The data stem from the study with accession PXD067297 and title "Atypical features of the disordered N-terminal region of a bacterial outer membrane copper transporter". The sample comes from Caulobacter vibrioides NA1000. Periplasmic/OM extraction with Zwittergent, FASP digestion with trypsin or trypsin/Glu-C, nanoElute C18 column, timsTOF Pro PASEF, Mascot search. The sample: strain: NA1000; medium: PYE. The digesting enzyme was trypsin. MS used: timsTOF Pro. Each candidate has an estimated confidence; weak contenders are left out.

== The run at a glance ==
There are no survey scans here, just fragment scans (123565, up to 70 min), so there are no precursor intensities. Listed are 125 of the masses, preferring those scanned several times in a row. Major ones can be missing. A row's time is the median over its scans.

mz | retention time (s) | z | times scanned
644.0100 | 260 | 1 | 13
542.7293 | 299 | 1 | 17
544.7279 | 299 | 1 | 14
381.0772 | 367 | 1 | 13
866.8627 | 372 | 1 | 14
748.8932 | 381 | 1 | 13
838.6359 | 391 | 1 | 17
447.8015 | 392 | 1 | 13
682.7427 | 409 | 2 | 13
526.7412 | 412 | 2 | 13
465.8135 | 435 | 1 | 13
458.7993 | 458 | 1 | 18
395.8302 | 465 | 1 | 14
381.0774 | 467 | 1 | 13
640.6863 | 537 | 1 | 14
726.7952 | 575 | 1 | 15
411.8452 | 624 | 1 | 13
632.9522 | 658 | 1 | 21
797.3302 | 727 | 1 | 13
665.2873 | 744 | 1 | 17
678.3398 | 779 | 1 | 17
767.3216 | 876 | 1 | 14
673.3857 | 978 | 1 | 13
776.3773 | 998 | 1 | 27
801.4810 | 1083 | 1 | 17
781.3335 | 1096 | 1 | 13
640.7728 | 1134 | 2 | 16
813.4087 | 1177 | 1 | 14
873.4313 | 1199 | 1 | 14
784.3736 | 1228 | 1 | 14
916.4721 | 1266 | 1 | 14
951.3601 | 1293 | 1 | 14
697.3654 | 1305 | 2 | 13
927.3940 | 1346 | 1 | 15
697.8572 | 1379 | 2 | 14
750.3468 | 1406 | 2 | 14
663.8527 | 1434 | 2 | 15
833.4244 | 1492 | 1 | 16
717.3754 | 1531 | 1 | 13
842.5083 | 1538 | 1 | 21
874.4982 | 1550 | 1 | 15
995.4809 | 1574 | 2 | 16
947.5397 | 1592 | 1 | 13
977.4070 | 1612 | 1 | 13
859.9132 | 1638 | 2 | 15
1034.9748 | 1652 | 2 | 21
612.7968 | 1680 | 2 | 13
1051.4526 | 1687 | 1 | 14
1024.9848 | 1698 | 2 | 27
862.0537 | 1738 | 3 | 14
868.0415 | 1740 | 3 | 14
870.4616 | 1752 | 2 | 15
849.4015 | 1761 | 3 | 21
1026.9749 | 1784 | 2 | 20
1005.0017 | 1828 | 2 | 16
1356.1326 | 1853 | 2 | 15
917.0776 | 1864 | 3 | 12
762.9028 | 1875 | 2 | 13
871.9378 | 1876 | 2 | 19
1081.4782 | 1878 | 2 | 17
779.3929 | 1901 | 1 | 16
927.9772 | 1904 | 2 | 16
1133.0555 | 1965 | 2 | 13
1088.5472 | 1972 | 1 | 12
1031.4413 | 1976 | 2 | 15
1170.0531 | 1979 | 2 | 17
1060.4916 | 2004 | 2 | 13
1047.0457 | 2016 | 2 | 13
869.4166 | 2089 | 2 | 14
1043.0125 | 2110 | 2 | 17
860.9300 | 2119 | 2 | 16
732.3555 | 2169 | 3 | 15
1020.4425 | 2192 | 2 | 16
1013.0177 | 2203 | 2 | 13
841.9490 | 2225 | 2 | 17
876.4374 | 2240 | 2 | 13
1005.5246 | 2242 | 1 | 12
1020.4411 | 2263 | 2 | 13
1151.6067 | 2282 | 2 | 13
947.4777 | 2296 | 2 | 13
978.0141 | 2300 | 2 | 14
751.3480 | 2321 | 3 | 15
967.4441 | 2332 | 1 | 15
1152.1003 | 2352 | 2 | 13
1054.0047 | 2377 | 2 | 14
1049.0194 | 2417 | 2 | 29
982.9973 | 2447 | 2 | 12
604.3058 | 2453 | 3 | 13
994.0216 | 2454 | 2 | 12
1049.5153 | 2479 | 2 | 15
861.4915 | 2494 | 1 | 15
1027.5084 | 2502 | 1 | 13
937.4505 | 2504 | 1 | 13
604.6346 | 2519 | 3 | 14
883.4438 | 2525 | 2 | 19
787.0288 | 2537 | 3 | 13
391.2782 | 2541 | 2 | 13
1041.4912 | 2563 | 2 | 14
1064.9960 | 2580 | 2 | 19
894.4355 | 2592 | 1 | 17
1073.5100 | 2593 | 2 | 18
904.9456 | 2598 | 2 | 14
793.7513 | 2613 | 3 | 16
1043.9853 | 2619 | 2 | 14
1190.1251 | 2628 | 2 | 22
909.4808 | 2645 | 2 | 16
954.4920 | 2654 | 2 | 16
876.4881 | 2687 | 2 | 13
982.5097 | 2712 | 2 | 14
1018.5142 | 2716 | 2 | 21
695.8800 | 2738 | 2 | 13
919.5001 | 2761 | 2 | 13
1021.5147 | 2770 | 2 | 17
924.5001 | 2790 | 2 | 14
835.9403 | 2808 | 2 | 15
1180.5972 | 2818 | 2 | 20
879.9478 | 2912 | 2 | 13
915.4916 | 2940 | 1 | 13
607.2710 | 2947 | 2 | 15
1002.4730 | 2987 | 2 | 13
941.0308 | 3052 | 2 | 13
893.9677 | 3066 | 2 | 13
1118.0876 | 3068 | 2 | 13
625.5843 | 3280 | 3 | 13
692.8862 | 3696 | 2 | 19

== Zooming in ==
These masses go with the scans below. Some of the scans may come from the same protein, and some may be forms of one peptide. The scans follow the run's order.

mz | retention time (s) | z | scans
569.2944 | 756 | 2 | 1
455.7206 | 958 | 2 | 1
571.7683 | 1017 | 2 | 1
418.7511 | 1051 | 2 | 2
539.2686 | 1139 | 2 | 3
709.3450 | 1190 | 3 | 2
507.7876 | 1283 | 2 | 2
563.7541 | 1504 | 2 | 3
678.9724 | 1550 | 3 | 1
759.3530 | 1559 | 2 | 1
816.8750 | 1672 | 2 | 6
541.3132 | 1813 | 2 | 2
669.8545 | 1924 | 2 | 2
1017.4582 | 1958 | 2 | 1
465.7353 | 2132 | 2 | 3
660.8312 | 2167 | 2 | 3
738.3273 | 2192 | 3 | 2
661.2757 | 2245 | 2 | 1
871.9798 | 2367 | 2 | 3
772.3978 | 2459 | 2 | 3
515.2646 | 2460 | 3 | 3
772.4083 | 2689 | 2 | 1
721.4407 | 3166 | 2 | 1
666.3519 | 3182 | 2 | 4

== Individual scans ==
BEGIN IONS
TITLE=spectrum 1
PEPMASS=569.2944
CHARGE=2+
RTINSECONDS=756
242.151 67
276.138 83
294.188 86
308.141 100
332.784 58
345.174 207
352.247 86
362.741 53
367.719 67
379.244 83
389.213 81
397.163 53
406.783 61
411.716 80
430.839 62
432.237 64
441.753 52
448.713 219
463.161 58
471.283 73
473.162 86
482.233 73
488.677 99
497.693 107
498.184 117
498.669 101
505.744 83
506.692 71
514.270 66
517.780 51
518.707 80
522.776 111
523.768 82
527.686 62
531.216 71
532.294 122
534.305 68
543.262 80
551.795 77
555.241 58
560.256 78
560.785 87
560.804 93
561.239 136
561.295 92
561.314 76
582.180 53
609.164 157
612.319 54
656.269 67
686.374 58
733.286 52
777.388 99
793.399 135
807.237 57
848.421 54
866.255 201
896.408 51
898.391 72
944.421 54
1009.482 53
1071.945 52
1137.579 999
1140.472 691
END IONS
Explained peaks: 345.17 -> y4; 482.23 -> y5 +H; 896.41 -> y8 +HNY; 1009.48 -> y9 +I; 379.24 -> b3 +KIH; 793.40 -> b6 +NYH; 522.78 -> b9-H2O++; 560.79 -> prec-NH3++; 1137.58 -> prec
Call: KIHNYHPATG
Probability correct: 0.70
Runners-up: another sequence or form (confidence 0.30)
Source protein: D-xylonolactone lactonase (xylC, Q9A9Z1), if the peptide is right

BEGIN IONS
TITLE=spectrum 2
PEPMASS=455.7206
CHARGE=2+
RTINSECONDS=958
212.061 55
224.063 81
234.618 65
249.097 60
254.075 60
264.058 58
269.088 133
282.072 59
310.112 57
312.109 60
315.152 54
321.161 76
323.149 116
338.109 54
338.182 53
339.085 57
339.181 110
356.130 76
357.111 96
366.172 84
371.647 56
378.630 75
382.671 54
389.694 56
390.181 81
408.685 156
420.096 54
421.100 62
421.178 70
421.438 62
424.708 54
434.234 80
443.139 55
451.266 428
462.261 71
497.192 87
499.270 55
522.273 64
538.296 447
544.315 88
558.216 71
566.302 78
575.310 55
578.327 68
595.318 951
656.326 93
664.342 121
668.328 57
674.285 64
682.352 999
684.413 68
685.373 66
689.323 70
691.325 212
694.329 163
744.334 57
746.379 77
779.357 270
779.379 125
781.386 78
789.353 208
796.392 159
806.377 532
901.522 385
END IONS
Explained peaks: 338.18 -> y2 +YR; 451.27 -> y3 +L; 538.30 -> y4 +S; 595.32 -> y5 +G; 682.35 -> y6 +S; 796.39 -> y7 +N; 434.23 -> y3-NH3; 664.34 -> y6-H2O; 389.69 -> y7-H2O++; 390.18 -> y7-NH3++
Call: NNSGSLYR
Probability correct: 0.99
Source protein: D-xylonolactone lactonase (xylC, Q9A9Z1)

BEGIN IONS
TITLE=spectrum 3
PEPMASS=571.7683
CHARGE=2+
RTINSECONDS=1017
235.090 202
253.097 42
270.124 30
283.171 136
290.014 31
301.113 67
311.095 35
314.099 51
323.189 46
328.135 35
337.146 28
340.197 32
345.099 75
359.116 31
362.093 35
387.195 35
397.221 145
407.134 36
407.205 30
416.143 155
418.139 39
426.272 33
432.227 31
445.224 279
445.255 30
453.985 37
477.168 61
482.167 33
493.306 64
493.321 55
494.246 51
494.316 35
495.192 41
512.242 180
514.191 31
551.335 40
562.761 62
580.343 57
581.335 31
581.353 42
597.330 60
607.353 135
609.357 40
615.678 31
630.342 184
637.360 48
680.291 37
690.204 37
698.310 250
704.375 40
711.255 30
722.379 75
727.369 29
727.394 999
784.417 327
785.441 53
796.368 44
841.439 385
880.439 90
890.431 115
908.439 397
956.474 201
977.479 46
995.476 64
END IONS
Explained peaks: 235.09 -> y2 +SE; 445.22 -> y4 +PI; 630.34 -> y6 +GK; 727.39 -> y7 +P; 784.42 -> y8 +G; 841.44 -> y9 +G; 956.47 -> y10 +D; 359.12 -> b4; 416.14 -> b5 +G; 698.31 -> b8 +PGK; 908.44 -> b10 +PI; 995.48 -> b11 +S; 495.19 -> b6-H2O; 680.29 -> b8-H2O; 890.43 -> b10-H2O; 977.48 -> b11-H2O; 562.76 -> prec-H2O++; 301.11 -> int. ADGG; 340.20 -> int. GPGK; 426.27 -> int. KPIS; 580.34 -> int. PGKPIS
Call: DADGGPGKPISE
Probability correct: 0.99
Source protein: Fumarylacetoacetase superfamily protein (CCNA_02614, A0A0H3CB03)

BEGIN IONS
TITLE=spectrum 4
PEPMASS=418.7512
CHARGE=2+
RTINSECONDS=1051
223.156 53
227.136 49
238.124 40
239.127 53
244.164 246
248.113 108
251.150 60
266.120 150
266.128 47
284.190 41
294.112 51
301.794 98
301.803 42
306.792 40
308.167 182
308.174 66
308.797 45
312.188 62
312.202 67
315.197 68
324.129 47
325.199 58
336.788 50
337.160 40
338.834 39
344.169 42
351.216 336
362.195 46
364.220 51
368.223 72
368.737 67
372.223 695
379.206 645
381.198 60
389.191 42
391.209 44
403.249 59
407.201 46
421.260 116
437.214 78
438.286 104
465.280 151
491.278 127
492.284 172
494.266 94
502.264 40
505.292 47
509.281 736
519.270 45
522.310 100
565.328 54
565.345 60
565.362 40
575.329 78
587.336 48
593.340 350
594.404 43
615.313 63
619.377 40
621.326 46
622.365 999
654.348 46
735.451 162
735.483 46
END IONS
Explained peaks: 244.16 -> y2 +PK; 315.20 -> y3 +A; 372.22 -> y4 +G; 509.28 -> y5 +H; 622.37 -> y6 +L; 735.45 -> y7 +L; 368.22 -> y7++; 465.28 -> b4; 522.31 -> b5 +G; 593.34 -> b6 +A; 227.14 -> y2-NH3; 575.33 -> b6-H2O; 565.35 -> a6; 223.16 -> int. LH-CO; 251.15 -> int. LH; 379.21 -> int. LHGA
Call: TLLHGAPK
Probability correct: 0.75
Runners-up: TILHGAPK (confidence 0.20)
Source protein: Fumarylacetoacetase superfamily protein (CCNA_02614, A0A0H3CB03)

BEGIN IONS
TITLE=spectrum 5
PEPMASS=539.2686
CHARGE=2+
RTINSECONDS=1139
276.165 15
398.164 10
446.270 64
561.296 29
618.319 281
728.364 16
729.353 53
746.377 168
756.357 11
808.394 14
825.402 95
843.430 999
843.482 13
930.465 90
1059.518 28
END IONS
Explained peaks: 276.17 -> y2 +TR; 446.27 -> y4 +AV; 561.30 -> y5 +D; 618.32 -> y6 +G; 746.38 -> y7 +Q; 843.43 -> y8 +P; 930.47 -> y9 +S; 728.36 -> y7-H2O; 729.35 -> y7-NH3; 398.16 -> int. PQGD
Call: FSPQGDAVTR
Probability correct: 0.99
Source protein: D-xylonolactone lactonase (xylC, Q9A9Z1)

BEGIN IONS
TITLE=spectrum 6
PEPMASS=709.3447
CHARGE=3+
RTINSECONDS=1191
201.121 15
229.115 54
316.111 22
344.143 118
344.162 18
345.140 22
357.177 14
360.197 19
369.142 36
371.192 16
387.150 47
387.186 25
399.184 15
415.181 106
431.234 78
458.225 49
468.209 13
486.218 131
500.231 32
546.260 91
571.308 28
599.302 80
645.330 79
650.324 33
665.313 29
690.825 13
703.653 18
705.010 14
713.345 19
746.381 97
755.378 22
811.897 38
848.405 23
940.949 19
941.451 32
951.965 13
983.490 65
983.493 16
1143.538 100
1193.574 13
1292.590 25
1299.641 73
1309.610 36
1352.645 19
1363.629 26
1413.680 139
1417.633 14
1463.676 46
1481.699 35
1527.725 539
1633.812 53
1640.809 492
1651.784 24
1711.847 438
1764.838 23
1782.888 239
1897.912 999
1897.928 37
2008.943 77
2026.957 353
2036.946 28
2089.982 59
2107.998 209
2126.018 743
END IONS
Explained peaks: 360.20 -> y3 +QGR; 431.23 -> y4 +A; 546.26 -> y5 +D; 645.33 -> y6 +V; 746.38 -> y7 +T; 1143.54 -> y11; 1299.64 -> y12 +R; 650.32 -> y12++; 1413.68 -> y13 +N; 1527.73 -> y14 +N; 1640.81 -> y15 +L; 1711.85 -> y16 +A; 1782.89 -> y17 +A; 1897.91 -> y18 +D; 2026.96 -> y19 +E; 229.12 -> b2 +VE; 344.14 -> b3 +D; 415.18 -> b4 +A; 486.22 -> b5 +A; 599.30 -> b6 +L; 713.35 -> b7 +N; 983.49 -> b9 +NR; 1309.61 -> b12 +PND; 690.83 -> b13++ +A; 1481.70 -> b14 +T; 848.41 -> b16++ +VD; 811.90 -> y15-H2O++; 940.95 -> y18-NH3++; 2008.94 -> y19-H2O; 468.21 -> b5-H2O; 1292.59 -> b12-NH3; 1363.63 -> b13-NH3; 1463.68 -> b14-H2O; 201.12 -> a2; 387.19 -> a4; 458.23 -> a5; 571.31 -> a6; 2126.02 -> prec; 316.11 -> int. EDA; 371.19 -> int. DAAL; 387.15 -> int. EDAA; 941.45 -> y18-NH3++ 13C
Call: VEDAALNNRPNDATVDAQGR
Probability correct: 0.99
Source protein: D-xylonolactone lactonase (xylC, Q9A9Z1)

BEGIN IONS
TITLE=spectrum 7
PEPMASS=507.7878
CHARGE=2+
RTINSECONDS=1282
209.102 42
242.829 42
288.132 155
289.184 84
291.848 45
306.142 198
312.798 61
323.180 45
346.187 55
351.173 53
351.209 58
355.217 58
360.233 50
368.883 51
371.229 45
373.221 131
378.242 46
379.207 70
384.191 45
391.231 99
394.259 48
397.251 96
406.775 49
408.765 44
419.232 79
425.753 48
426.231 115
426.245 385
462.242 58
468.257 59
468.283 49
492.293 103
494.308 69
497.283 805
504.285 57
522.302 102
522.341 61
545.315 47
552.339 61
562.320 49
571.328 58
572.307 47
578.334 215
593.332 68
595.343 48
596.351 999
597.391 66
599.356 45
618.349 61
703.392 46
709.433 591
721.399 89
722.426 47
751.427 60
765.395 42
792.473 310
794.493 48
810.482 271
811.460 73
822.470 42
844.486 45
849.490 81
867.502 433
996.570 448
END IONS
Explained peaks: 289.18 -> y3 +AAK; 426.25 -> y4 +H; 497.28 -> y5 +A; 596.35 -> y6 +V; 709.43 -> y7 +L; 355.22 -> y7++; 810.48 -> y8 +T; 867.50 -> y9 +G; 306.14 -> b3 +FGT; 419.23 -> b4 +L; 792.47 -> y8-H2O; 849.49 -> y9-H2O; 288.13 -> b3-H2O; 571.33 -> b6-H2O; 391.23 -> a4; 209.10 -> int. AH; 371.23 -> int. GTLV; 379.21 -> int. VAHA
Call: FGTLVAHAAK
Probability correct: 0.99
Source protein: Fumarylacetoacetase superfamily protein (CCNA_02614, A0A0H3CB03)

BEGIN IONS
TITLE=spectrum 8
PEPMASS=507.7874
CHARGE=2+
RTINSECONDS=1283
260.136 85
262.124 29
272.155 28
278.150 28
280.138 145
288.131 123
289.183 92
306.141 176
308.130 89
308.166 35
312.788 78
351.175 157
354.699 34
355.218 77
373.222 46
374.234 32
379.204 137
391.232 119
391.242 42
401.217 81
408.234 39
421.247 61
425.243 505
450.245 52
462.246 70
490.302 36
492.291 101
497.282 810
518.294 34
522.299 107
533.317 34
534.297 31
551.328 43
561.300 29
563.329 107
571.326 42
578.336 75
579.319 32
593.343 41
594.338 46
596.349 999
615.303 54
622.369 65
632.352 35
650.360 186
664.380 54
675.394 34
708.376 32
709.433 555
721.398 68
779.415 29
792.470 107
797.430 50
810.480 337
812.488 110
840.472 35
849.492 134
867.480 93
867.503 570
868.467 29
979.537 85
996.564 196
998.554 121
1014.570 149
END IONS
The same precursor as scan 7 and at about the same time. Shared peaks include scan 7's b3, y3, y5, y6, y7, y7++, y8 and y9.
Explained peaks: 289.18 -> y3 +AAK; 497.28 -> y5 +AH; 596.35 -> y6 +V; 709.43 -> y7 +L; 355.22 -> y7++; 810.48 -> y8 +T; 867.50 -> y9 +G; 306.14 -> b3 +FGT; 518.29 -> b5 +LV; 797.43 -> b8 +AHA; 868.47 -> b9 +A; 408.23 -> y4-H2O; 579.32 -> y6-NH3; 792.47 -> y8-H2O; 849.49 -> y9-H2O; 425.24 -> y9-H2O++; 288.13 -> b3-H2O; 401.22 -> b4-H2O; 571.33 -> b6-H2O; 708.38 -> b7-H2O; 354.70 -> b7-H2O++; 779.42 -> b8-H2O; 278.15 -> a3; 490.30 -> a5; 840.47 -> a9; 1014.57 -> prec; 280.14 -> int. AHA; 351.18 -> int. AHAA; 379.20 -> int. VAHA
Call: FGTLVAHAAK
Probability correct: 0.99
Source protein: Fumarylacetoacetase superfamily protein (CCNA_02614, A0A0H3CB03)

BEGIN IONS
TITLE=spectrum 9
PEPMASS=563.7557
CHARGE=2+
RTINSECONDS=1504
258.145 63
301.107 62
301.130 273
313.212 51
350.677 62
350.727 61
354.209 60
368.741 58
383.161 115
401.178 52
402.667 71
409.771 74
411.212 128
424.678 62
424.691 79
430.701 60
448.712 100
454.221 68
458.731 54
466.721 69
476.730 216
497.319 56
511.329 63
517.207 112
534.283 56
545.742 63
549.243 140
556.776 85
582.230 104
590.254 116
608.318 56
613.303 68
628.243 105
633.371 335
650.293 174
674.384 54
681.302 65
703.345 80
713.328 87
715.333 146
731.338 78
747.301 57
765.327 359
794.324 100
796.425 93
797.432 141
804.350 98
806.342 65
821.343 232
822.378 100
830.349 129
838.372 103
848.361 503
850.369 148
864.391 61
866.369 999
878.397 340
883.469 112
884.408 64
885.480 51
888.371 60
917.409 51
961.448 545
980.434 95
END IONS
Explained peaks: 715.33 -> y6; 878.40 -> y7 +Y; 549.24 -> b4; 650.29 -> b5 +T; 765.33 -> b6 +D; 383.16 -> b6++; 866.37 -> b7 +T; 430.70 -> y7-H2O++; 747.30 -> b6-H2O; 848.36 -> b7-H2O; 424.68 -> b7-H2O++; 961.45 -> b8-H2O; 838.37 -> a7; 301.13 -> int. YH; 517.21 -> int. YHTD
Call: TFYHTDTLE
Probability correct: 0.99
Source protein: D-xylonolactone lactonase (xylC, Q9A9Z1)

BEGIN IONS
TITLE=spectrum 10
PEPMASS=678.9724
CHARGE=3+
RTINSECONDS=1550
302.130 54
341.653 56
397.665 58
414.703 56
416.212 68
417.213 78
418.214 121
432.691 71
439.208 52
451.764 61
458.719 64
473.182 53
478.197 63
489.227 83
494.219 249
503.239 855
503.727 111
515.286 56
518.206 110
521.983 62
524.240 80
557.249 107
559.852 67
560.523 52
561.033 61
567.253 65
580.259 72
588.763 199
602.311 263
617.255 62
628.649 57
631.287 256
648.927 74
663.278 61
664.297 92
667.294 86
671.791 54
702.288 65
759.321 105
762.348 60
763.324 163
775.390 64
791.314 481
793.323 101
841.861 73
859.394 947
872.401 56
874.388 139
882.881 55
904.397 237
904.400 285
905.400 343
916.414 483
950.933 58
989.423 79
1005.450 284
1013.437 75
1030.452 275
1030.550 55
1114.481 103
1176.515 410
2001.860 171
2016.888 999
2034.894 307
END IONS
Explained peaks: 416.21 -> y4; 503.24 -> y5 +S; 602.31 -> y6 +V; 762.35 -> y7 +C(cam); 859.39 -> y8 +P; 916.41 -> y9 +G; 458.72 -> y9++; 1030.45 -> y10 +N; 518.21 -> b4; 631.29 -> b5 +I; 791.31 -> b6 +C(cam); 904.40 -> b7 +I; 1005.45 -> b8 +T; 1176.52 -> b10 +NG; 588.76 -> b10++; 302.13 -> y3-NH3; 1013.44 -> y10-NH3; 1114.48 -> y11-NH3; 557.25 -> y11-H2O++; 494.22 -> b8-H2O++; 763.32 -> a6; 2034.89 -> prec
Call: MDRDIC(cam)ITNGPC(cam)VSPDGK
Probability correct: 0.99
Source protein: D-xylonolactone lactonase (xylC, Q9A9Z1)

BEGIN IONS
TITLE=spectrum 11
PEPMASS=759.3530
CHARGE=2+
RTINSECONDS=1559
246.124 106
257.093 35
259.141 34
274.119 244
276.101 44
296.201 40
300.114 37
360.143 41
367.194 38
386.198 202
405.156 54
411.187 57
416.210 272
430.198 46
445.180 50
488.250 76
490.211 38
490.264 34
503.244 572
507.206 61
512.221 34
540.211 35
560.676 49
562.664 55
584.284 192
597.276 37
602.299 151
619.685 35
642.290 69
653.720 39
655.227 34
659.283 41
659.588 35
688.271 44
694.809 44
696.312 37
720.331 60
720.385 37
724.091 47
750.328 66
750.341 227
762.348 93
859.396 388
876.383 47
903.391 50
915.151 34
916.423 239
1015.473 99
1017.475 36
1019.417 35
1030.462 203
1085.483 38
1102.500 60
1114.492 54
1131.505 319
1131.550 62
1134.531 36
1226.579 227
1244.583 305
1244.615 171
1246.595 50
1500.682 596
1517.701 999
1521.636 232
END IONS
Relative to scan 10, the neutral mass is about 517.20 Da lighter. Recurring here: that scan's y4, y5, y7, y8, y9 and y10. Shifted by that mass: that scan's b6 to 274.12 (b2 here), b8 to 488.25 (b4 here).
Explained peaks: 416.21 -> y4; 503.24 -> y5 +S; 762.35 -> y7 +C(cam)V; 859.40 -> y8 +P; 430.20 -> y8++; 916.42 -> y9 +G; 1030.46 -> y10 +N; 1131.51 -> y11 +T; 1244.58 -> y12 +I; 274.12 -> b2 +IC(cam); 488.25 -> b4 +IT; 602.30 -> b5 +N; 1015.47 -> b9; 1102.50 -> b10 +S; 1114.49 -> y11-NH3; 1226.58 -> y12-H2O; 584.28 -> b5-H2O; 642.29 -> b6-NH3; 1085.48 -> b10-NH3; 246.12 -> a2; 750.34 -> prec-H2O++; 1517.70 -> prec
Call: IC(cam)ITNGPC(cam)VSPDGK
Probability correct: 0.99
Source protein: D-xylonolactone lactonase (xylC, Q9A9Z1)

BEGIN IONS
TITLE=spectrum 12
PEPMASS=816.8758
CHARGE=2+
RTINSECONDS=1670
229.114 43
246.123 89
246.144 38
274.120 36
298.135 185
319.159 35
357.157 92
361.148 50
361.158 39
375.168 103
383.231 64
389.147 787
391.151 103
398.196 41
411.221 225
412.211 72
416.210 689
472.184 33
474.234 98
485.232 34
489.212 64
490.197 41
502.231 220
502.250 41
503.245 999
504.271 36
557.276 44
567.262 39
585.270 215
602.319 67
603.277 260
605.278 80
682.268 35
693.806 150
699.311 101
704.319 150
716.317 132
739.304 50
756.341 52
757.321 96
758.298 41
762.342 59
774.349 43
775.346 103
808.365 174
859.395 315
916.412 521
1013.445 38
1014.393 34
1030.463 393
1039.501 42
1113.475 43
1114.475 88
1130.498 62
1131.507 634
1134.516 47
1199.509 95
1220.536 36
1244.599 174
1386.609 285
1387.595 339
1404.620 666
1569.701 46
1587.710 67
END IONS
Compared with scan 11, this peptide measures about 115.05 Da heavier. Recurring here: scan 11's y4, y5, y7, y8, y9, y10, y11 and y12. Moved by the same mass: that scan's b9 to 1130.50 (b10 here).
Explained peaks: 319.16 -> y3 +DGK; 416.21 -> y4 +P; 503.25 -> y5 +S; 602.32 -> y6 +V; 762.34 -> y7 +C(cam); 859.40 -> y8 +P; 916.41 -> y9 +G; 1030.46 -> y10 +N; 1131.51 -> y11 +T; 1244.60 -> y12 +I; 1404.62 -> y13 +C(cam); 229.11 -> b2 +DI; 389.15 -> b3 +C(cam); 502.23 -> b4 +I; 603.28 -> b5 +T; 774.35 -> b7 +NG; 1130.50 -> b10 +PC(cam)V; 398.20 -> y4-H2O; 485.23 -> y5-H2O; 1013.45 -> y10-NH3; 1114.48 -> y11-NH3; 1386.61 -> y13-H2O; 1387.60 -> y13-NH3; 693.81 -> y13-H2O++; 585.27 -> b5-H2O; 699.31 -> b6-H2O; 756.34 -> b7-H2O; 757.32 -> b7-NH3; 1014.39 -> b9-NH3; 1113.48 -> b10-NH3; 1199.51 -> b11-H2O; 361.16 -> a3; 474.23 -> a4; 808.37 -> prec-NH3++; 274.12 -> int. IC(cam); 357.16 -> int. PC(cam)V; 375.17 -> int. C(cam)IT; 489.21 -> int. C(cam)ITN
Call: DIC(cam)ITNGPC(cam)VSPDGK
Probability correct: 0.99
Source protein: D-xylonolactone lactonase (xylC, Q9A9Z1)

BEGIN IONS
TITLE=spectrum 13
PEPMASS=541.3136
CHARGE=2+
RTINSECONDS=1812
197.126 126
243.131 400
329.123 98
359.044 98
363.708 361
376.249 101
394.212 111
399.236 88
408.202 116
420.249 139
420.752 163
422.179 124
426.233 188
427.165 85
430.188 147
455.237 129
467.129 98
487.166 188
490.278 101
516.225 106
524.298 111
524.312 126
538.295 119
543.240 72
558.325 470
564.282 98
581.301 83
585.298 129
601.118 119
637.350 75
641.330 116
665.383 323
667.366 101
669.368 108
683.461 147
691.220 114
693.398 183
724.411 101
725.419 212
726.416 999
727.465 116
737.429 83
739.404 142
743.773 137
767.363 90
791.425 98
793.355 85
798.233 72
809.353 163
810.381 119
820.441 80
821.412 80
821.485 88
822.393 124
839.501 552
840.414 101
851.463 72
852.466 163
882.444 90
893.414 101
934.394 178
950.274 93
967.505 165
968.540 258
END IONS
Explained peaks: 558.33 -> y5; 726.42 -> y7 +PA; 363.71 -> y7++; 839.50 -> y8 +L; 420.25 -> y8++; 968.54 -> y9 +E; 243.13 -> b2 +IE; 524.31 -> b5 +LPA; 821.49 -> y8-H2O
Call: IELPAPNVTK
Probability correct: 0.60
Runners-up: another sequence or form (confidence 0.40)
Source protein: D-xylonolactone lactonase (xylC, Q9A9Z1), if the peptide is right

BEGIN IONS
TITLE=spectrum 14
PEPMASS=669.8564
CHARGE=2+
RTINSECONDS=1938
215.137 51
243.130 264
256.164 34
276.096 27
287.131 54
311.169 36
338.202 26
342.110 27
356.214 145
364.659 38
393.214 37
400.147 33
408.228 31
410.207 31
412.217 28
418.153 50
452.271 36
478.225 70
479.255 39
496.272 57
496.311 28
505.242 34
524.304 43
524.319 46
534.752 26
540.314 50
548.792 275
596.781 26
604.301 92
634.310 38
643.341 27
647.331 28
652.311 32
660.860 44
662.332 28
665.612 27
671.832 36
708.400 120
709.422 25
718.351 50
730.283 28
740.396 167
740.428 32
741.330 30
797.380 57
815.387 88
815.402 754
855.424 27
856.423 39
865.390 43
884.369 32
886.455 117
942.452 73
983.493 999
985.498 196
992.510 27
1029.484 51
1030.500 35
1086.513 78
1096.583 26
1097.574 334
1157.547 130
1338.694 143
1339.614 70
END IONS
Explained peaks: 276.10 -> y2 +PC(cam); 505.24 -> y4 +TK; 718.35 -> y6 +NV; 815.40 -> y7 +P; 983.49 -> y9 +PA; 1096.58 -> y10 +L; 548.79 -> y10++; 243.13 -> b2 +IE; 356.21 -> b3 +L; 524.30 -> b5 +PA; 338.20 -> b3-H2O; 215.14 -> a2; 496.31 -> a5; 1338.69 -> prec; 311.17 -> int. PNV; 412.22 -> int. PNVT; 479.26 -> int. PAPNV; 540.31 -> int. PNVTK
Call: IELPAPNVTKPC(cam)
Probability correct: 0.99
Source protein: D-xylonolactone lactonase (xylC, Q9A9Z1)

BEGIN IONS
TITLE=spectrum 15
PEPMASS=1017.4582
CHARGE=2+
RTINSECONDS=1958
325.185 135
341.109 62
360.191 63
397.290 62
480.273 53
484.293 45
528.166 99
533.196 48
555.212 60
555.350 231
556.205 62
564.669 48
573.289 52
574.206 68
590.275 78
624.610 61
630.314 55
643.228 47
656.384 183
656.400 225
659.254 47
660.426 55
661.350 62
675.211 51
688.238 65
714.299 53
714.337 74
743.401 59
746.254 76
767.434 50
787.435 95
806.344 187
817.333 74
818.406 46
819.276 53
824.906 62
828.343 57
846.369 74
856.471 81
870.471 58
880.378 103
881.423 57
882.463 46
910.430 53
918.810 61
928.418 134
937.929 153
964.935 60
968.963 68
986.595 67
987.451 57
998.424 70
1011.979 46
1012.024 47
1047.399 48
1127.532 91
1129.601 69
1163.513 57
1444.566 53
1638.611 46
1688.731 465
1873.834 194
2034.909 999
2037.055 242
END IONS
Explained peaks: 555.35 -> b6; 656.40 -> b7 +T; 856.47 -> b9 +EA; 1873.83 -> b19; 767.43 -> b8-H2O
Call: LALVSATEANSAEDADDEAAA
Probability correct: 0.60
Runners-up: another sequence or form (confidence 0.40)
Source protein: Transcriptional regulator, antitoxin protein higA (higA, A0A0H3CCG3), if the peptide is right

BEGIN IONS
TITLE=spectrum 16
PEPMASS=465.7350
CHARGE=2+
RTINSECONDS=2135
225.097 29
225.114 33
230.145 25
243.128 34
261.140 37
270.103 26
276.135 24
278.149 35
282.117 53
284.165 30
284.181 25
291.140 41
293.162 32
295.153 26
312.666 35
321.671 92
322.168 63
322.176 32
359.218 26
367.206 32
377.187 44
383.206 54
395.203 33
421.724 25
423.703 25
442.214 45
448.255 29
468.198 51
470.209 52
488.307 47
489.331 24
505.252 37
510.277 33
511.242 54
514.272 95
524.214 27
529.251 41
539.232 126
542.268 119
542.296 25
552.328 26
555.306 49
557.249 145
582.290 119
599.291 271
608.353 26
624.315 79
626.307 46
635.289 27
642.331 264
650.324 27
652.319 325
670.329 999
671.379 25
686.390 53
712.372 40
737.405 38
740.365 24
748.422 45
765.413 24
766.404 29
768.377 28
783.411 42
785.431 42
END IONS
Explained peaks: 261.14 -> y2 +IE; 282.12 -> b3 +GHS; 395.20 -> b4 +I; 542.27 -> b5 +F; 599.29 -> b6 +G; 670.33 -> b7 +A; 783.41 -> b8 +I; 377.19 -> b4-H2O; 291.14 -> b6-H2O++; 652.32 -> b7-H2O; 765.41 -> b8-H2O; 383.21 -> b8-H2O++; 367.21 -> a4; 514.27 -> a5; 642.33 -> a7; 225.10 -> int. HS; 276.14 -> int. FGA
Call: GHSIFGAIE
Probability correct: 0.98
Source protein: Fumarylacetoacetase superfamily protein (CCNA_02614, A0A0H3CB03)

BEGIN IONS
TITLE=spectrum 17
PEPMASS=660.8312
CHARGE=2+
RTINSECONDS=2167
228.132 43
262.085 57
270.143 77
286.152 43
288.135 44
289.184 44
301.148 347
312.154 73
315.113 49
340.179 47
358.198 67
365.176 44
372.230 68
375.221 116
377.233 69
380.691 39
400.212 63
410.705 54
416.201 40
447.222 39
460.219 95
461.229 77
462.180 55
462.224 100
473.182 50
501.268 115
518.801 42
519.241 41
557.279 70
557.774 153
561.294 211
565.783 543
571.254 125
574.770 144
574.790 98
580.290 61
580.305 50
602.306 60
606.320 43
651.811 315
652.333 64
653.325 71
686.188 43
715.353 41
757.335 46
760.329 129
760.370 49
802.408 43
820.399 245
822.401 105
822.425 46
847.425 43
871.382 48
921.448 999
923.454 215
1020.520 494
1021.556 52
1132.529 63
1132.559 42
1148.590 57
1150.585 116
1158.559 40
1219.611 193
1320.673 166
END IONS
Explained peaks: 375.22 -> y3 +DLK; 561.29 -> y4 +W; 820.40 -> y6 +C(cam)V; 410.71 -> y6++; 921.45 -> y7 +T; 461.23 -> y7++; 1020.52 -> y8 +V; 1148.59 -> y9 +Q; 574.79 -> y9++; 1219.61 -> y10 +A; 301.15 -> b3 +TAQ; 400.21 -> b4 +V; 501.27 -> b5 +T; 760.37 -> b7 +C(cam)V; 358.20 -> y3-NH3; 565.78 -> y9-H2O++; 652.33 -> prec-NH3++; 228.13 -> int. QV; 262.09 -> int. TC(cam); 286.15 -> int. VW; 460.22 -> int. VTC(cam)V
Call: TAQVTC(cam)VWDLK
Probability correct: 0.99
Source protein: D-xylonolactone lactonase (xylC, Q9A9Z1)

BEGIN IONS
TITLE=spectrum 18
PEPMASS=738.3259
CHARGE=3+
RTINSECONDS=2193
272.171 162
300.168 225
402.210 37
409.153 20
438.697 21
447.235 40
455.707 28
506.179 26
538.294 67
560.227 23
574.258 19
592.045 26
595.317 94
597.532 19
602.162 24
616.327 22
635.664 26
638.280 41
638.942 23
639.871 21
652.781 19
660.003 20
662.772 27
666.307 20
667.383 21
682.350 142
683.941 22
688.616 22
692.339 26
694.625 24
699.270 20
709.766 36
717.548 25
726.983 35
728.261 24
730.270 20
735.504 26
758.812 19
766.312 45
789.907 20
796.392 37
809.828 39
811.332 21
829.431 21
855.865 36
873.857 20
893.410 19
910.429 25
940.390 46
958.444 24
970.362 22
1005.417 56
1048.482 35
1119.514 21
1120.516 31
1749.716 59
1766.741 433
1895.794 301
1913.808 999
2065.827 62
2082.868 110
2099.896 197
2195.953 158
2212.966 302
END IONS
Compared with scan 2, this peptide measures about 1302.53 Da heavier. The peaks in common include scan 2's y4, y5, y6 and y7.
Explained peaks: 538.29 -> y4; 595.32 -> y5 +G; 682.35 -> y6 +S; 796.39 -> y7 +N; 910.43 -> y8 +N; 1766.74 -> y16; 1913.81 -> y17 +F; 2099.90 -> y18 +W; 300.17 -> b2 +LW; 447.24 -> b3 +F; 766.31 -> b13++; 809.83 -> b14++ +S; 893.41 -> y8-NH3; 1749.72 -> y16-NH3; 1895.79 -> y17-H2O; 2082.87 -> y18-NH3; 272.17 -> a2; 2212.97 -> prec
Call: LWFGTMHDGEENNSGSLYR
Probability correct: 0.90
Source protein: D-xylonolactone lactonase (xylC, Q9A9Z1)

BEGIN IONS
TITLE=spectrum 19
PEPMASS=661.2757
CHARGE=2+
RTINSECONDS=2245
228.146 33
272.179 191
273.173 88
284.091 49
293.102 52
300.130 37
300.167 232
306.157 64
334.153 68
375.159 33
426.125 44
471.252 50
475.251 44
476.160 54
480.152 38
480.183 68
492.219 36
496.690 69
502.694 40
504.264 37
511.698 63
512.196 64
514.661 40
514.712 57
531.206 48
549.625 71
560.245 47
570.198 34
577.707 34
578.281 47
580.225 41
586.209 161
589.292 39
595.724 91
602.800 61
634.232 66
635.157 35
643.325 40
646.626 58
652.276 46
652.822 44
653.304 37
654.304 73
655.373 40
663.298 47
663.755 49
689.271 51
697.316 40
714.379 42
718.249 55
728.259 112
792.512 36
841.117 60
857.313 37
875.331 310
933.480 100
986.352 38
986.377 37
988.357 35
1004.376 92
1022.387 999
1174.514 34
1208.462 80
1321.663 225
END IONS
Relative to scan 18, this peptide measures about 891.42 Da lighter. Shared peaks include that scan's b2. Shifted by that mass: scan 18's y16 to 875.33 (y8 here), y17 to 1022.39 (y9 here), y18 to 1208.46 (y10 here).
Explained peaks: 586.21 -> y5; 875.33 -> y8 +GTM; 1022.39 -> y9 +F; 511.70 -> y9++; 1208.46 -> y10 +W; 300.17 -> b2 +LW; 504.26 -> b4 +FG; 1174.51 -> b10; 857.31 -> y8-H2O; 1004.38 -> y9-H2O; 502.69 -> y9-H2O++; 595.72 -> y10-H2O++; 272.18 -> a2; 652.28 -> prec-H2O++; 334.15 -> int. WF; 512.20 -> y9++ 13C
Call: LWFGTMHDGEE
Probability correct: 0.99
Source protein: D-xylonolactone lactonase (xylC, Q9A9Z1)

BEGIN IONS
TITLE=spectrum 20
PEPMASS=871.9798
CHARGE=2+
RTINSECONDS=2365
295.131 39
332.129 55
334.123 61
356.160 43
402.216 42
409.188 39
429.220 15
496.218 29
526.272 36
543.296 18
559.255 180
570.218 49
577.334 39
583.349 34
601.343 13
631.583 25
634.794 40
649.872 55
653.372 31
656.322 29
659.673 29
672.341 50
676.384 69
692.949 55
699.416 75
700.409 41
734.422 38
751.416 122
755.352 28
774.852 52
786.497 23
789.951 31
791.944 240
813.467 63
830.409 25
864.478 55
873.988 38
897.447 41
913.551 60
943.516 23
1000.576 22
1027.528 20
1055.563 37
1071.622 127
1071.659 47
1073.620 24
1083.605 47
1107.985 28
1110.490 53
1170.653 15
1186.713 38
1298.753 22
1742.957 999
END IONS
Explained peaks: 699.42 -> y6; 913.55 -> y8 +TI; 1000.58 -> y9 +S; 1071.62 -> y10 +A; 1298.75 -> y12 +NL; 649.87 -> y12++; 559.26 -> b5; 672.34 -> b6 +L; 830.41 -> b8 +AS; 676.38 -> y13-H2O++; 356.16 -> b3-H2O; 1027.53 -> b10-NH3; 1742.96 -> prec
Call: EIMANLASTIVRPEAK
Probability correct: 0.90
Source protein: DUF4136 domain-containing protein (CCNA_00124, A0A0H3C597)

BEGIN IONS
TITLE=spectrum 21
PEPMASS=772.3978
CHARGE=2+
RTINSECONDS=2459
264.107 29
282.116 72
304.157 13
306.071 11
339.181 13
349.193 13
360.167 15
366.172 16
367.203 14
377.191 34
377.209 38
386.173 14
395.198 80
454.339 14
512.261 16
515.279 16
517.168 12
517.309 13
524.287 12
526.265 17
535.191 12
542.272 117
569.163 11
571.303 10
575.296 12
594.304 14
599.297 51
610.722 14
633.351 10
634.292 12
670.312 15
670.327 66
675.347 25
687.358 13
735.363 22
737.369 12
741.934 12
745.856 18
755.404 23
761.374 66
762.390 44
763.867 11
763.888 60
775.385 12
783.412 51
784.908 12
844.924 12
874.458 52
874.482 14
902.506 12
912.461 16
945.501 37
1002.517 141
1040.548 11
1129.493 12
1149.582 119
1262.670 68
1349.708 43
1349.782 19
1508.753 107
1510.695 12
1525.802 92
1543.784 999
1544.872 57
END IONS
Compared with scan 16, the neutral mass is about 613.33 Da heavier. The peaks in common include scan 16's b3, b4, b5, b6, b7 and b8. Shifted by that mass: scan 16's y2 to 874.46 (y7 here).
Explained peaks: 304.16 -> y2 +ER; 761.37 -> y6; 874.46 -> y7 +I; 945.50 -> y8 +A; 1002.52 -> y9 +G; 1149.58 -> y10 +F; 575.30 -> y10++; 1262.67 -> y11 +I; 1349.71 -> y12 +S; 675.35 -> y12++; 282.12 -> b3 +GHS; 395.20 -> b4 +I; 542.27 -> b5 +F; 599.30 -> b6 +G; 670.33 -> b7 +A; 783.41 -> b8 +I; 912.46 -> b9 +E; 735.36 -> y13-NH3++; 264.11 -> b3-H2O; 377.19 -> b4-H2O; 763.89 -> prec-NH3++; 1543.78 -> prec
Call: GHSIFGAIEQTVER
Probability correct: 0.99
Source protein: Fumarylacetoacetase superfamily protein (CCNA_02614, A0A0H3CB03)

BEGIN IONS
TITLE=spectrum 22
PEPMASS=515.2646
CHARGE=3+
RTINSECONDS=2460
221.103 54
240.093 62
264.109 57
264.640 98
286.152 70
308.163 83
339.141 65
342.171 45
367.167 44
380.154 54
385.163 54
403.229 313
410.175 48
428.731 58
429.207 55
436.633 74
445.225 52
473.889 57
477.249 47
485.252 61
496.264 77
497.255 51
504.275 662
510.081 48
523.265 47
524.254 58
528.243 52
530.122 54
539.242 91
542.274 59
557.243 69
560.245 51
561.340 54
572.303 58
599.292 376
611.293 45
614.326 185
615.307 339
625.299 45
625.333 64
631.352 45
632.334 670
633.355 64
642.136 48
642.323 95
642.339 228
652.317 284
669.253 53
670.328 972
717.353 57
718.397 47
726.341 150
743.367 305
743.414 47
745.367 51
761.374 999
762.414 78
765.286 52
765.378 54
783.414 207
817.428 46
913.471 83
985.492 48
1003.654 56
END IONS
The same neutral mass as scan 21, in a different charge state and at about the same time. Shared peaks include scan 21's b5, b6, b7, b8 and y6.
Explained peaks: 403.23 -> y3 +VER; 504.28 -> y4 +T; 632.33 -> y5 +Q; 761.37 -> y6 +E; 542.27 -> b5; 599.29 -> b6 +G; 670.33 -> b7 +A; 783.41 -> b8 +I; 286.15 -> y2-H2O; 614.33 -> y5-H2O; 615.31 -> y5-NH3; 743.37 -> y6-H2O; 428.73 -> y7-H2O++; 985.49 -> y9-NH3; 264.11 -> b3-H2O; 524.25 -> b5-H2O; 652.32 -> b7-H2O; 485.25 -> int. HSIF
Call: GHSIFGAIEQTVER
Probability correct: 0.99
Source protein: Fumarylacetoacetase superfamily protein (CCNA_02614, A0A0H3CB03)

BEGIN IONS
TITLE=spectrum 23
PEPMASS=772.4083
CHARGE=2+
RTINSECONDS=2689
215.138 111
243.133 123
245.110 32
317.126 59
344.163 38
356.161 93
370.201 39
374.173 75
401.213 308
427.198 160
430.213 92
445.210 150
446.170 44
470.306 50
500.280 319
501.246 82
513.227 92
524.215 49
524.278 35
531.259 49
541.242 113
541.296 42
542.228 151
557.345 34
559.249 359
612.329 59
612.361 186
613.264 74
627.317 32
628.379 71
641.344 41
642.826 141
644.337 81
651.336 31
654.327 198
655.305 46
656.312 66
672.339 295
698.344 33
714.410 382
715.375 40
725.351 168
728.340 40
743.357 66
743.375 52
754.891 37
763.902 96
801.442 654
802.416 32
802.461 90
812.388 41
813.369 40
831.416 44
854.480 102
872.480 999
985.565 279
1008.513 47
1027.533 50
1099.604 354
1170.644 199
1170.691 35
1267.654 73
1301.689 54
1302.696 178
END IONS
Compared with scan 20, this peptide measures about 199.14 Da lighter. The peaks in common include scan 20's b5 and b6. Moved by the same mass: scan 20's y6 to 500.28 (y4 here), y8 to 714.41 (y6 here), y9 to 801.44 (y7 here), y10 to 872.48 (y8 here), y12 to 1099.60 (y10 here).
Explained peaks: 245.11 -> y2 +PE; 401.21 -> y3 +R; 500.28 -> y4 +V; 714.41 -> y6 +TI; 801.44 -> y7 +S; 872.48 -> y8 +A; 985.57 -> y9 +L; 1099.60 -> y10 +N; 1170.64 -> y11 +A; 1301.69 -> y12 +M; 243.13 -> b2 +EI; 374.17 -> b3 +M; 445.21 -> b4 +A; 559.25 -> b5 +N; 672.34 -> b6 +L; 743.38 -> b7 +A; 854.48 -> y8-H2O; 541.30 -> y10-H2O++; 642.83 -> y12-NH3++; 356.16 -> b3-H2O; 427.20 -> b4-H2O; 541.24 -> b5-H2O; 542.23 -> b5-NH3; 654.33 -> b6-H2O; 655.31 -> b6-NH3; 812.39 -> b8-H2O; 813.37 -> b8-NH3; 641.34 -> b12-H2O++; 215.14 -> a2; 531.26 -> a5; 644.34 -> a6; 715.38 -> a7; 763.90 -> prec-NH3++; 317.13 -> int. MAN; 430.21 -> int. IMAN; 470.31 -> int. TIVR
Call: EIMANLASTIVRPE
Probability correct: 0.99
Source protein: DUF4136 domain-containing protein (CCNA_00124, A0A0H3C597)

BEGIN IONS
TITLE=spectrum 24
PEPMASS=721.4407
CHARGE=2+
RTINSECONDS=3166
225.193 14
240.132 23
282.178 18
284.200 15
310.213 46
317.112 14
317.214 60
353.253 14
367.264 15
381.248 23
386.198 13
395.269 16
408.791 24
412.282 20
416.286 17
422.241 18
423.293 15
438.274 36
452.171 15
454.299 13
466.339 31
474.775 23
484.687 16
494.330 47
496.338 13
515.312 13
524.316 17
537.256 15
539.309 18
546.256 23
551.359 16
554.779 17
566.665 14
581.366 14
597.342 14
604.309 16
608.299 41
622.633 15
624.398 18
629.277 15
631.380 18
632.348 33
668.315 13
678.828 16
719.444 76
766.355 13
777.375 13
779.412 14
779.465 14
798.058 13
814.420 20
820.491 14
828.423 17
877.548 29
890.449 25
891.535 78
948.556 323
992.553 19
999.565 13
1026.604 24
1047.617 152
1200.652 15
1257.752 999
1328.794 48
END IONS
Explained peaks: 317.21 -> y3 +GLK; 416.29 -> y4 +V; 719.44 -> y7 +GFV; 820.49 -> y8 +T; 891.54 -> y9 +A; 948.56 -> y10 +G; 474.78 -> y10++; 1047.62 -> y11 +V; 524.32 -> y11++; 1257.75 -> y13 +PI; 1328.79 -> y14 +A; 282.18 -> b3 +LAP; 395.27 -> b4 +I; 494.33 -> b5 +V; 551.36 -> b6 +G; 1026.60 -> b11; 515.31 -> y11-H2O++; 466.34 -> a5; 310.21 -> int. PIV; 381.25 -> int. APIV; 438.27 -> int. PIVGA
Call: LAPIVGATGFVVGLK
Probability correct: 0.99
Source protein: D-xylonolactone lactonase (xylC, Q9A9Z1)

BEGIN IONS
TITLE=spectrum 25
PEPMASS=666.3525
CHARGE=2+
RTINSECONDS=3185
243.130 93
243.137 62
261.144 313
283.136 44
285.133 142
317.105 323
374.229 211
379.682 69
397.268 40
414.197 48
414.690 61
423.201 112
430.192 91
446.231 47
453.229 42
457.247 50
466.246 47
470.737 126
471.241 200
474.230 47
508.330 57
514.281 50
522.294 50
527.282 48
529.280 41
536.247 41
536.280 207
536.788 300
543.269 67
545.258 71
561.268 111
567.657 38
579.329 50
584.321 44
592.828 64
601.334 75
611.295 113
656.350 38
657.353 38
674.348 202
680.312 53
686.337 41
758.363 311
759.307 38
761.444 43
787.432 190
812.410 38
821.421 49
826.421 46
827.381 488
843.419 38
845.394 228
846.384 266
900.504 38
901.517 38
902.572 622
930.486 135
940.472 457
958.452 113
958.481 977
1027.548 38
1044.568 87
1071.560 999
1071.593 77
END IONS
Explained peaks: 261.14 -> y2 +LE; 374.23 -> y3 +L; 285.13 -> b2 +FH; 453.23 -> b4 +PA; 611.30 -> b6 +TG; 758.36 -> b7 +F; 379.68 -> b7++; 845.39 -> b8 +S; 423.20 -> b8++; 958.48 -> b9 +L; 1071.56 -> b10 +L; 536.28 -> b10++; 592.83 -> b11++ +L; 243.14 -> y2-H2O; 827.38 -> b8-H2O; 414.20 -> b8-H2O++; 940.47 -> b9-H2O; 470.74 -> b9-H2O++; 527.28 -> b10-H2O++; 930.49 -> a9; 657.35 -> prec-H2O++; 561.27 -> int. PATGFS
Call: FHPATGFSLLLE
Probability correct: 0.99
Source protein: D-xylonolactone lactonase (xylC, Q9A9Z1)

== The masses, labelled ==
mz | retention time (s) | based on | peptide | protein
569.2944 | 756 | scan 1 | KIHNYHPATG (uncertain) | xylC, if the peptide is right
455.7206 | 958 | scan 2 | NNSGSLYR | xylC
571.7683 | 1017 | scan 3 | DADGGPGKPISE | Fumarylacetoacetase superfamily protein (A0A0H3CB03)
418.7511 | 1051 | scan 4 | TLLHGAPK (I or L uncertain) | Fumarylacetoacetase superfamily protein (A0A0H3CB03)
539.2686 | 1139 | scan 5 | FSPQGDAVTR | xylC
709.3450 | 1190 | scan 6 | VEDAALNNRPNDATVDAQGR | xylC
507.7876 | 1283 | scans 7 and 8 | FGTLVAHAAK | Fumarylacetoacetase superfamily protein (A0A0H3CB03)
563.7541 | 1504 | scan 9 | TFYHTDTLE | xylC
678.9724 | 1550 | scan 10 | MDRDIC(cam)ITNGPC(cam)VSPDGK | xylC
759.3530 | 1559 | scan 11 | IC(cam)ITNGPC(cam)VSPDGK | xylC
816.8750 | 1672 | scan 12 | DIC(cam)ITNGPC(cam)VSPDGK | xylC
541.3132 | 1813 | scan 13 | IELPAPNVTK (uncertain) | xylC, if the peptide is right
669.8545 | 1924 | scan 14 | IELPAPNVTKPC(cam) | xylC
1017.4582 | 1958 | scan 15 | LALVSATEANSAEDADDEAAA (uncertain) | higA, if the peptide is right
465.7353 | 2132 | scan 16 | GHSIFGAIE | Fumarylacetoacetase superfamily protein (A0A0H3CB03)
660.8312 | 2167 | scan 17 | TAQVTC(cam)VWDLK | xylC
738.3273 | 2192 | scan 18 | LWFGTMHDGEENNSGSLYR | xylC
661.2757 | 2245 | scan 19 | LWFGTMHDGEE | xylC
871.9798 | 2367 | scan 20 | EIMANLASTIVRPEAK | DUF4136 domain-containing protein (A0A0H3C597)
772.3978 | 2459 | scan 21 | GHSIFGAIEQTVER | Fumarylacetoacetase superfamily protein (A0A0H3CB03)
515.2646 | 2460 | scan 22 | GHSIFGAIEQTVER | Fumarylacetoacetase superfamily protein (A0A0H3CB03)
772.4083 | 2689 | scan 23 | EIMANLASTIVRPE | DUF4136 domain-containing protein (A0A0H3C597)
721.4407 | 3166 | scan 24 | LAPIVGATGFVVGLK | xylC
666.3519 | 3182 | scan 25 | FHPATGFSLLLE | xylC

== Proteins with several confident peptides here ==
- Scans 2, 5, 6, 9, 10, 11, 12, 14, 17, 18, 19, 24 and 25: 13 peptides of D-xylonolactone lactonase (xylC, Q9A9Z1). These scans cover residues 2-12, 58-72, 78-128, 137-163 and 218-239 of its 289 residues. Scans 1 and 13 may belong here too.
- Scans 3, 4, 7, 8, 16, 21 and 22: 5 peptides of Fumarylacetoacetase superfamily protein (CCNA_02614, A0A0H3CB03). These scans cover residues 240-249, 268-279, 295-302 and 321-334 of its 335 residues.
- Scans 20 and 23: 2 peptides of DUF4136 domain-containing protein (CCNA_00124, A0A0H3C597). These scans cover residues 180-195 of its 195 residues.